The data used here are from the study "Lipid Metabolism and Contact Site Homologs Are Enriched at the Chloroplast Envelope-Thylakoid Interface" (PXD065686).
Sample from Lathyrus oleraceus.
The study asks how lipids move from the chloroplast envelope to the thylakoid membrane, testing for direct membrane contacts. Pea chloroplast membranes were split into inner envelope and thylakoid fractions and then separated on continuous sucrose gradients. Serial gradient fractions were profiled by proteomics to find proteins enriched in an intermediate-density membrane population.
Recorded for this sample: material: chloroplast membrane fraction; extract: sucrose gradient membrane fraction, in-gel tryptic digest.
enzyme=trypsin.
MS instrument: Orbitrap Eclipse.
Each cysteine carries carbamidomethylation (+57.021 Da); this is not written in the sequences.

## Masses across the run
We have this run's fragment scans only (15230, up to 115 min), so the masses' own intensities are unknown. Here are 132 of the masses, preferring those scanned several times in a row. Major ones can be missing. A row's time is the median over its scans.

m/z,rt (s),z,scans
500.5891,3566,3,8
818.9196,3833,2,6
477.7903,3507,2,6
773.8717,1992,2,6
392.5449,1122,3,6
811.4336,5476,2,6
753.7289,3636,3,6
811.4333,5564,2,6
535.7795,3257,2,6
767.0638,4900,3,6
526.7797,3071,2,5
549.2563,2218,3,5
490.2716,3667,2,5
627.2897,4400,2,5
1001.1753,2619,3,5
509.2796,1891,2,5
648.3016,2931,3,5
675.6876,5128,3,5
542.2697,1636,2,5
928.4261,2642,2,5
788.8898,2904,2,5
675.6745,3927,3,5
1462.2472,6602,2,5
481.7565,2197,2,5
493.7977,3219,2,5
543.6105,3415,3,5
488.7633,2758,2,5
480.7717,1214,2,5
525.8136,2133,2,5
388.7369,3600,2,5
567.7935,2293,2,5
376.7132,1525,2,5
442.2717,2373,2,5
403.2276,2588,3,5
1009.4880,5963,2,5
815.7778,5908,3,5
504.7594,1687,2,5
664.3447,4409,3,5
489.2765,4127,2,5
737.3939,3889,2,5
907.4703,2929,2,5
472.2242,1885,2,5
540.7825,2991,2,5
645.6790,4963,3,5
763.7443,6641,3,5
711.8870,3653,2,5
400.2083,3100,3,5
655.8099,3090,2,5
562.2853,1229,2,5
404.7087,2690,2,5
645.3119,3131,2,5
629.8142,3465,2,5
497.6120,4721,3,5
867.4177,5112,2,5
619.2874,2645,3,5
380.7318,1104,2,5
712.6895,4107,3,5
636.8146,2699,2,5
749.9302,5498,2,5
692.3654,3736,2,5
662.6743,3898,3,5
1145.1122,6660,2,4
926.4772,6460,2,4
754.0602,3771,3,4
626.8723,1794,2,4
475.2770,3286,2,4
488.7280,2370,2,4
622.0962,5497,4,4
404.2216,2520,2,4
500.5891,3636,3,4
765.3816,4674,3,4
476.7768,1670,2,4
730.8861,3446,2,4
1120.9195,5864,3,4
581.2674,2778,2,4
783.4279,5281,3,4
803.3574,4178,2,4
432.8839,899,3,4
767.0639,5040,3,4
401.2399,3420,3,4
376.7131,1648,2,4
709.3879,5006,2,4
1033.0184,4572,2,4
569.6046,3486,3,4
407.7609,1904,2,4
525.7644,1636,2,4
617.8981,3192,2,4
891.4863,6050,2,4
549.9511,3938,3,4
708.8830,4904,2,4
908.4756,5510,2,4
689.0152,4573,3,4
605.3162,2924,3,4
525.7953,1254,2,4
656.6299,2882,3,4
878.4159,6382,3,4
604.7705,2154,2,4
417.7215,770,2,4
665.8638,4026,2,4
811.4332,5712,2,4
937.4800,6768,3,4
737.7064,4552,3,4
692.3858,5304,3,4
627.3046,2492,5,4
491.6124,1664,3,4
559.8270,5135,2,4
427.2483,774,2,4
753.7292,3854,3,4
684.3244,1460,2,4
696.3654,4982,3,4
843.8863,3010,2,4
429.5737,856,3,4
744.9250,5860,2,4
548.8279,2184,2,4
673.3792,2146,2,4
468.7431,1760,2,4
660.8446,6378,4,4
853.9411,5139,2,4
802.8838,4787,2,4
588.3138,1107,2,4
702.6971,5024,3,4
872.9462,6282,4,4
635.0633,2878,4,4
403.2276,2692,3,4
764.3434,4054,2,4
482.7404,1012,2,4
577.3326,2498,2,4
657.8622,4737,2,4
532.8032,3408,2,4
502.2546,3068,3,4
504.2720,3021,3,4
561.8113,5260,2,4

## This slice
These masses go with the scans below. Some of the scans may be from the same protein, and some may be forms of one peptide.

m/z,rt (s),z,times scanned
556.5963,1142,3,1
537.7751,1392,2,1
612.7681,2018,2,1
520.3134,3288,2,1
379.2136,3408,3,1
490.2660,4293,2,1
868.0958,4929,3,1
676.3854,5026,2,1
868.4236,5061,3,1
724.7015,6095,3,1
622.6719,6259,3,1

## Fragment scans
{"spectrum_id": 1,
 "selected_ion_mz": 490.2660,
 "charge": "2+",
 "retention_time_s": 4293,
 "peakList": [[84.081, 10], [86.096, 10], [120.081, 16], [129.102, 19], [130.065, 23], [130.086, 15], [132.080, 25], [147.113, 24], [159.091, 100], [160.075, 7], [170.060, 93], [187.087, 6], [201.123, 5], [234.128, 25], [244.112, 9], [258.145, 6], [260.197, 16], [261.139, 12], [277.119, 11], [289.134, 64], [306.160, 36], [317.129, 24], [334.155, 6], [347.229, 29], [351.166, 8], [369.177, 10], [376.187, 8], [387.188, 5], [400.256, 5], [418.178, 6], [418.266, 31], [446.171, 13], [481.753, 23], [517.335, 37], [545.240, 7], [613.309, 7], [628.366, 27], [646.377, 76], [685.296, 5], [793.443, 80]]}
Assigned peaks: 147.113 -> y1 +K | 260.197 -> y2 +L | 347.229 -> y3 +S | 418.266 -> y4 +A | 517.335 -> y5 +V | 646.377 -> y6 +E | 793.443 -> y7 +F | 334.155 -> b2 +WF | 129.102 -> y1-H2O | 130.086 -> y1-NH3 | 400.256 -> y4-H2O | 201.123 -> y4-NH3++ | 628.366 -> y6-H2O | 306.160 -> a2 | 481.753 -> p-NH3++ | 258.145 -> internal-VAS | 277.119 -> internal-FE | 376.187 -> internal-FEV | 387.188 -> internal-EVAS | 84.081 -> imm(K-NH3) | 86.096 -> imm(L/I) | 120.081 -> imm(F) | 159.091 -> imm(W)
Likeliest peptide: WFEVASLK
Est. probability: 99%

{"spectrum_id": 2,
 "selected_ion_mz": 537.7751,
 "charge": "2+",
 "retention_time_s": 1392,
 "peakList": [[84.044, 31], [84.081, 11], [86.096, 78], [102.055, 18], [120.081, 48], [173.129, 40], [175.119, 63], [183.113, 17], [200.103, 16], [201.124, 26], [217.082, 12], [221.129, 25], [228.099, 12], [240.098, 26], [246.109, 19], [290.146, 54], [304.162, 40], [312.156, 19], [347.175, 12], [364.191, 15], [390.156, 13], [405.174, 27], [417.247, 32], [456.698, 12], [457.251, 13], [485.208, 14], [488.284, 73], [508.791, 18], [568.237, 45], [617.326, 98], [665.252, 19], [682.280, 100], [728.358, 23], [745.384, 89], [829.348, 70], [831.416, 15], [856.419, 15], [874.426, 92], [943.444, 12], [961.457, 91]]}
Assigned peaks: 175.119 -> y1 +R | 304.162 -> y2 +E | 417.247 -> y3 +I | 488.284 -> y4 +A | 617.326 -> y5 +E | 745.384 -> y6 +Q | 874.426 -> y7 +E | 961.457 -> y8 +S | 201.124 -> b2 +LS | 728.358 -> y6-NH3 | 364.191 -> y6-H2O++ | 856.419 -> y7-H2O | 943.444 -> y8-H2O | 183.113 -> b2-H2O | 312.156 -> b3-H2O | 173.129 -> a2 | 217.082 -> internal-SE | 84.044 -> imm(E-H2O) | 86.096 -> imm(L/I) | 102.055 -> imm(E)
Likeliest peptide: LSEQEAIER
Est. probability: 99%

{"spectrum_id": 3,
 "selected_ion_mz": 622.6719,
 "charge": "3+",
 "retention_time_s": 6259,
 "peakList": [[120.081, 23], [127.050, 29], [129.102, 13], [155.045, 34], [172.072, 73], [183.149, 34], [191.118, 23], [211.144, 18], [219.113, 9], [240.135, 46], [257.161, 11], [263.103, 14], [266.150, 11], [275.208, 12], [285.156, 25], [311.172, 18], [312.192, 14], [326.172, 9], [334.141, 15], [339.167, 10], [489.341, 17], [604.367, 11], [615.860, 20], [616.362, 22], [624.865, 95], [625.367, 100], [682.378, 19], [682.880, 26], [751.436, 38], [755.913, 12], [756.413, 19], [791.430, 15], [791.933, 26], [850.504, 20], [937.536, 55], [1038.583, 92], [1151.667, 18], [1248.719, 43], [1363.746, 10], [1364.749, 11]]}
Assigned peaks: 275.208 -> y2 +KK | 489.341 -> y4 +TL | 604.367 -> y5 +D | 751.436 -> y6 +F | 850.504 -> y7 +V | 937.536 -> y8 +S | 1038.583 -> y9 +T | 1151.667 -> y10 +L | 1248.719 -> y11 +P | 624.865 -> y11++ | 1363.746 -> y12 +D | 682.378 -> y12++ | 755.913 -> y13++ +F | 791.430 -> y14++ +A | 172.072 -> b2 +GN | 285.156 -> b3 +I | 129.102 -> y1-H2O | 615.860 -> y11-H2O++ | 155.045 -> b2-NH3 | 339.167 -> b4-NH3 | 257.161 -> a3 | 183.149 -> internal-PL-CO | 191.118 -> internal-AF-CO | 211.144 -> internal-PL | 219.113 -> internal-AF | 263.103 -> internal-FD | 312.192 -> internal-PLT | 326.172 -> internal-DPL | 334.141 -> internal-AFD | 120.081 -> imm(F) | 616.362 -> y11-H2O++ isotope | 625.367 -> y11++ isotope | 682.880 -> y12++ isotope | 756.413 -> y13++ isotope | 791.933 -> y14++ isotope | 1364.749 -> y12 isotope
Likeliest peptide: GNIAFDPLTSVFDTLKK
Est. probability: 99%

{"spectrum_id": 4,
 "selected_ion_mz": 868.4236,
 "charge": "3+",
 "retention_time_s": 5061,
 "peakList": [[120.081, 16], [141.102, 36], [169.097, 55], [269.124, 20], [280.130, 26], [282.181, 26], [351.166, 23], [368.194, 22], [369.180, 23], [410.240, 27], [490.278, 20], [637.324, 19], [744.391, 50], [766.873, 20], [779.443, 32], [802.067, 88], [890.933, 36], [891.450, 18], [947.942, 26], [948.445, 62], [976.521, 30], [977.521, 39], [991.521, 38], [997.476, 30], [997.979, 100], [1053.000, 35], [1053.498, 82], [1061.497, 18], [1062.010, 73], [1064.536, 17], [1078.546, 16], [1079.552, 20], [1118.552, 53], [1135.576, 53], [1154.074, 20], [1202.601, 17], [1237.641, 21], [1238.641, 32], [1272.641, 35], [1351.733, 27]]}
Assigned peaks: 779.443 -> y7 | 991.521 -> y9 +PN(deam) | 1078.546 -> y10 +S | 1135.576 -> y11 +G | 1272.641 -> y12 +H | 947.942 -> y17++ | 997.476 -> y18++ +V | 1061.497 -> y19++ +Q | 369.180 -> b4 | 1118.552 -> y11-NH3 | 1053.000 -> y19-NH3++ | 280.130 -> b3-H2O | 351.166 -> b4-H2O | 282.181 -> internal-PAI | 410.240 -> internal-PAIQ | 120.081 -> imm(F) | 1053.498 -> y19-NH3++ isotope | 1079.552 -> y10 isotope
Likeliest peptide: EAPAIQVDTFCVHGSPN(deam)GYITGIR
Est. probability: 85%

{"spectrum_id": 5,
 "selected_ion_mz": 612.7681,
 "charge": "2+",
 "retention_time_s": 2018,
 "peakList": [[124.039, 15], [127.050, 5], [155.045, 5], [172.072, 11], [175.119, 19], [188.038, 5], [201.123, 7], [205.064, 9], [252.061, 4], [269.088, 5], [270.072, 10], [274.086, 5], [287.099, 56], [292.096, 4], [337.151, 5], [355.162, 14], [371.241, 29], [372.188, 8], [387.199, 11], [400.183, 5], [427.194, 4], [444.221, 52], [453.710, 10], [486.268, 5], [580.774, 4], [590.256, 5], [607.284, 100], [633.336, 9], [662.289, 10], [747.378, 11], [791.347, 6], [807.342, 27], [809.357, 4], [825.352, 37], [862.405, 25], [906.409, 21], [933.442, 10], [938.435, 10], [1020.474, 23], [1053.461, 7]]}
Assigned peaks: 175.119 -> y1 +R | 371.241 -> y3 +PV | 486.268 -> y4 +D | 633.336 -> y5 +F | 747.378 -> y6 +N | 862.405 -> y7 +N(deam) | 933.442 -> y8 +A | 1020.474 -> y9 +S | 205.064 -> b2 +GM(ox) | 292.096 -> b3 +S | 274.086 -> b3-H2O | 580.774 -> p-CH4SO++
Likeliest peptide: GM(ox)SAN(deam)NFDPVR
Est. probability: 95%

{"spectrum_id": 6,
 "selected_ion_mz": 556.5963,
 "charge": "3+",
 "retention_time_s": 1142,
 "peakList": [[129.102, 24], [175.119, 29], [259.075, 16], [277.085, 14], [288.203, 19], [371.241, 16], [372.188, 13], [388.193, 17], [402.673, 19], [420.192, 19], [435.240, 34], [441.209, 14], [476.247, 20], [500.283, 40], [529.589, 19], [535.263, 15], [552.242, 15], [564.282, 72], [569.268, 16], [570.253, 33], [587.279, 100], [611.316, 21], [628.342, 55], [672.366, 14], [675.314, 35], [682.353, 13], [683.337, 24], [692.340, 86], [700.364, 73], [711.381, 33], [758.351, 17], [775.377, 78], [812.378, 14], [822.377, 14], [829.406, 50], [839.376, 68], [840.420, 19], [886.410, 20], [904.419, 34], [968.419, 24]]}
Assigned peaks: 175.119 -> y1 +R | 288.203 -> y2 +I | 435.240 -> y3 +M(ox) | 564.282 -> y4 +E | 692.340 -> y5 +Q | 839.376 -> y6 +M(ox) | 420.192 -> y6++ | 968.419 -> y7 +E | 372.188 -> b3 +KNE | 587.279 -> b5 +SQ | 700.364 -> b6 +L | 829.406 -> b7 +E | 371.241 -> y3-CH4SO | 500.283 -> y4-CH4SO | 628.342 -> y5-CH4SO | 675.314 -> y5-NH3 | 775.377 -> y6-CH4SO | 388.193 -> y6-CH4SO++ | 904.419 -> y7-CH4SO | 441.209 -> b4-H2O | 569.268 -> b5-H2O | 570.253 -> b5-NH3 | 682.353 -> b6-H2O | 683.337 -> b6-NH3 | 812.378 -> b7-NH3 | 672.366 -> a6 | 535.263 -> p-CH4SO+++ | 259.075 -> internal-EM(ox)-H2O | 277.085 -> internal-EM(ox)
Likeliest peptide: KNESQLEM(ox)QEM(ox)IR
Est. probability: 99%

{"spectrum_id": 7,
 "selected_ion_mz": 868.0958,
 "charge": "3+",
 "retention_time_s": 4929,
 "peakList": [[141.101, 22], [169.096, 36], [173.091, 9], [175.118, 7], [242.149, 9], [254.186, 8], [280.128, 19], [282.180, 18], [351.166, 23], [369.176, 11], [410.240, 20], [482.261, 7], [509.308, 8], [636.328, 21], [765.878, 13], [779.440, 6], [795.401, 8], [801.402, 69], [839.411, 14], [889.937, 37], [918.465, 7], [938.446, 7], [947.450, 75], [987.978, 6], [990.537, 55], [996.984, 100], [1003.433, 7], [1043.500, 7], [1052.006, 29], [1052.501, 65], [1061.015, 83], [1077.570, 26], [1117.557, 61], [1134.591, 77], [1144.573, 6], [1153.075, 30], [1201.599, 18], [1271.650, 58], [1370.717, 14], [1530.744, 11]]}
Against scan 4, the neutral mass is about 0.98 Da lighter. The peaks in common include scan 4's b4 and y7. Shifted by that mass, divided by the ion's charge: scan 4's y9 to 990.537, y10 to 1077.570, y11 to 1134.591, y12 to 1271.650, y17++ to 947.450.
Assigned peaks: 175.118 -> y1 +R | 779.440 -> y7 | 990.537 -> y9 +PN | 1077.570 -> y10 +S | 1134.591 -> y11 +G | 1271.650 -> y12 +H | 636.328 -> y12++ | 1370.717 -> y13 +V | 1530.744 -> y14 +C | 765.878 -> y14++ | 839.411 -> y15++ +F | 889.937 -> y16++ +T | 947.450 -> y17++ +D | 996.984 -> y18++ +V | 1061.015 -> y19++ +Q | 1117.557 -> y20++ +I | 1153.075 -> y21++ +A | 1201.599 -> y22++ +P | 801.402 -> y22+++ | 369.176 -> b4 | 482.261 -> b5 +I | 938.446 -> y17-H2O++ | 987.978 -> y18-H2O++ | 1052.006 -> y19-H2O++ | 1052.501 -> y19-NH3++ | 280.128 -> b3-H2O | 351.166 -> b4-H2O | 173.091 -> a2 | 141.101 -> internal-AP-CO | 169.096 -> internal-AP | 242.149 -> internal-IQ | 282.180 -> internal-PAI | 410.240 -> internal-PAIQ | 509.308 -> internal-PAIQV
Likeliest peptide: EAPAIQVDTFCVHGSPNGYITGIR
Est. probability: 99%

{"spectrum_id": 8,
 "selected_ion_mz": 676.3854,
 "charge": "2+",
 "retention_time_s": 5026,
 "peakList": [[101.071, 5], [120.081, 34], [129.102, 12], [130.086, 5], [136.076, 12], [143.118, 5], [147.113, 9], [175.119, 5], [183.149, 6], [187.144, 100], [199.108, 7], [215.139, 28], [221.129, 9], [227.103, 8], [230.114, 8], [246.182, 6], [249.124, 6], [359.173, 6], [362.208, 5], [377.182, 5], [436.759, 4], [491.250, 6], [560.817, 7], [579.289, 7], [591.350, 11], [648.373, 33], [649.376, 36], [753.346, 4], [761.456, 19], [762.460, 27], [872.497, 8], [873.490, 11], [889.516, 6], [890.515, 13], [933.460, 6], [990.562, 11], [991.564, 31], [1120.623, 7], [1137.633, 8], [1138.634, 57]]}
Assigned peaks: 147.113 -> y1 +K | 246.182 -> y2 +V | 591.350 -> y5 +PTF | 648.373 -> y6 +G | 761.456 -> y7 +L | 889.516 -> y8 +Q | 990.562 -> y9 +T | 1137.633 -> y10 +F | 215.139 -> b2 +TI | 362.208 -> b3 +F | 129.102 -> y1-H2O | 130.086 -> y1-NH3 | 872.497 -> y8-NH3 | 187.144 -> a2 | 199.108 -> internal-PT | 221.129 -> internal-FT-CO | 230.114 -> internal-TQ | 249.124 -> internal-FT | 359.173 -> internal-FTQ-H2O | 377.182 -> internal-FTQ | 101.071 -> imm(Q) | 120.081 -> imm(F)
Likeliest peptide: TIFTQLGPTFVK
Est. probability: 99%

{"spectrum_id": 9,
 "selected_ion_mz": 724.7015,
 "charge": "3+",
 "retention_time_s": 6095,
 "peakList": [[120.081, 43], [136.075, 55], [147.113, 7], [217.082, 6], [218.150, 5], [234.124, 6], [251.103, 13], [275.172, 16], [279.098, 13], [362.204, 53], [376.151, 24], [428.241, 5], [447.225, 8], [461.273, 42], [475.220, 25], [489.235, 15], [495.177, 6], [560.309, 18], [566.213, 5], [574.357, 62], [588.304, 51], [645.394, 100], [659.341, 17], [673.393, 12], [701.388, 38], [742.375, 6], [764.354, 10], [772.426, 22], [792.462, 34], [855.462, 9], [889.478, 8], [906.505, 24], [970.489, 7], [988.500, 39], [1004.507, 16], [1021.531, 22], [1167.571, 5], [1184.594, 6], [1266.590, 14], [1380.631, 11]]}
Assigned peaks: 147.113 -> y1 +K | 218.150 -> y2 +A | 275.172 -> y3 +G | 362.204 -> y4 +S | 461.273 -> y5 +V | 574.357 -> y6 +L | 645.394 -> y7 +A | 792.462 -> y8 +F | 906.505 -> y9 +N | 1021.531 -> y10 +D | 1184.594 -> y11 +Y | 489.235 -> b4 | 588.304 -> b5 +V | 701.388 -> b6 +I | 772.426 -> b7 +A | 988.500 -> b9 +TD | 1266.590 -> b11 +YD | 1380.631 -> b12 +N | 889.478 -> y9-NH3 | 1004.507 -> y10-NH3 | 1167.571 -> y11-NH3 | 855.462 -> b8-H2O | 970.489 -> b9-H2O | 560.309 -> a5 | 673.393 -> a6 | 217.082 -> internal-TD | 251.103 -> internal-YD-CO | 279.098 -> internal-YD | 376.151 -> internal-PYD | 475.220 -> internal-PYDV | 659.341 -> internal-PYDVIA | 120.081 -> imm(F) | 136.075 -> imm(Y)
Likeliest peptide: LPYDVIATDYDNFALVSGAK
Est. probability: 98%

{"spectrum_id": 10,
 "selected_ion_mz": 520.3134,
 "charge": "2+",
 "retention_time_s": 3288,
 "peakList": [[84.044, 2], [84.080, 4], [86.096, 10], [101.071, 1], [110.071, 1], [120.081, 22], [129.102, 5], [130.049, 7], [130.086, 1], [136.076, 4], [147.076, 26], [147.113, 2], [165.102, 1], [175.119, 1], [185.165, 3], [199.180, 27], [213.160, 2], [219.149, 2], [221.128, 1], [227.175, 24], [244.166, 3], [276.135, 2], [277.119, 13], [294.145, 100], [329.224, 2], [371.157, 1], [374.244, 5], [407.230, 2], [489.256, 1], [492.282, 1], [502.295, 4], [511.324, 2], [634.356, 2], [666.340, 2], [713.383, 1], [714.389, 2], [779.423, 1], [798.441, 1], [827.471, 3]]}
Assigned peaks: no assignments
Likeliest peptide: unassigned

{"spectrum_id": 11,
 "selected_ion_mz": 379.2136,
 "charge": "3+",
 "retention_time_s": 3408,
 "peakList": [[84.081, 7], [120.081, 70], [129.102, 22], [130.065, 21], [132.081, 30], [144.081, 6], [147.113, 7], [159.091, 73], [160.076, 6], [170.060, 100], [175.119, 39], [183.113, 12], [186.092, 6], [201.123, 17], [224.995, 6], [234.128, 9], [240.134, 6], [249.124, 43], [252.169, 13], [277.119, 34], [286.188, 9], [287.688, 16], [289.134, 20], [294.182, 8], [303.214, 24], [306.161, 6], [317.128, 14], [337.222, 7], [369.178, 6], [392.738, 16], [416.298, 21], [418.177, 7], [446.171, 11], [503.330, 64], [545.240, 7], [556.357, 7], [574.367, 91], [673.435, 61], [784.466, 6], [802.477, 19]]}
Against scan 1, this peptide measures about 156.10 Da heavier. Moved by the same mass: that scan's y1 to 303.214 (y2 here), y2 to 416.298 (y3 here), y3 to 503.330 (y4 here), y4 to 574.367 (y5 here), y5 to 673.435 (y6 here).
Assigned peaks: 175.119 -> y1 +R | 303.214 -> y2 +K | 416.298 -> y3 +L | 503.330 -> y4 +S | 252.169 -> y4++ | 574.367 -> y5 +A | 287.688 -> y5++ | 673.435 -> y6 +V | 337.222 -> y6++ | 802.477 -> y7 +E | 286.188 -> y2-NH3 | 556.357 -> y5-H2O | 784.466 -> y7-H2O | 392.738 -> y7-H2O++ | 306.161 -> a2 | 183.113 -> internal-SL-H2O | 201.123 -> internal-SL | 249.124 -> internal-FE-CO | 277.119 -> internal-FE | 84.081 -> imm(K-NH3) | 120.081 -> imm(F) | 159.091 -> imm(W)
Likeliest peptide: WFEVASLKR
Est. probability: 99%

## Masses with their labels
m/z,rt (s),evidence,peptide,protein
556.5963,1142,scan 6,KNESQLEM(ox)QEM(ox)IR,Lipocalin/cytosolic fatty-acid binding domain-containing protein (A0A9D4YAG4)
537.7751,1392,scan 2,LSEQEAIER,Protein ACTIVITY OF BC1 COMPLEX KINASE 3 (A0A9D4Y2G7)
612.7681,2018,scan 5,GM(ox)SAN(deam)NFDPVR,Lipocalin/cytosolic fatty-acid binding domain-containing protein (A0A9D4YAG4)
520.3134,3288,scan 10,not assigned,-
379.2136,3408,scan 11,WFEVASLKR,Lipocalin/cytosolic fatty-acid binding domain-containing protein (A0A9D4YAG4)
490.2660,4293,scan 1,WFEVASLK,Lipocalin/cytosolic fatty-acid binding domain-containing protein (A0A9D4YAG4)
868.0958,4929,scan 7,EAPAIQVDTFCVHGSPNGYITGIR,Lipocalin/cytosolic fatty-acid binding domain-containing protein (A0A9D4YAG4)
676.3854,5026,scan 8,TIFTQLGPTFVK,Protein ACTIVITY OF BC1 COMPLEX KINASE 3 (A0A9D4Y2G7)
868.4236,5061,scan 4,EAPAIQVDTFCVHGSPN(deam)GYITGIR,Lipocalin/cytosolic fatty-acid binding domain-containing protein (A0A9D4YAG4)
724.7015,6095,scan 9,LPYDVIATDYDNFALVSGAK,Lipocalin/cytosolic fatty-acid binding domain-containing protein (A0A9D4YAG4)
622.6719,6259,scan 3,GNIAFDPLTSVFDTLKK,Lipocalin/cytosolic fatty-acid binding domain-containing protein (A0A9D4YAG4)

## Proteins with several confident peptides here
- Scans 1, 3, 4, 5, 6, 7, 9 and 11: 7 peptides of Lipocalin/cytosolic fatty-acid binding domain-containing protein (KIW84_020379, A0A9D4YAG4). These scans cover residues 105-115, 120-128, 150-173, 186-198, 214-233 and 308-324 of its 331 residues.
- Scans 2 and 8: 2 peptides of Protein ACTIVITY OF BC1 COMPLEX KINASE 3 (KIW84_034991, A0A9D4Y2G7). These scans cover residues 145-156 and 335-343 of its 701 residues.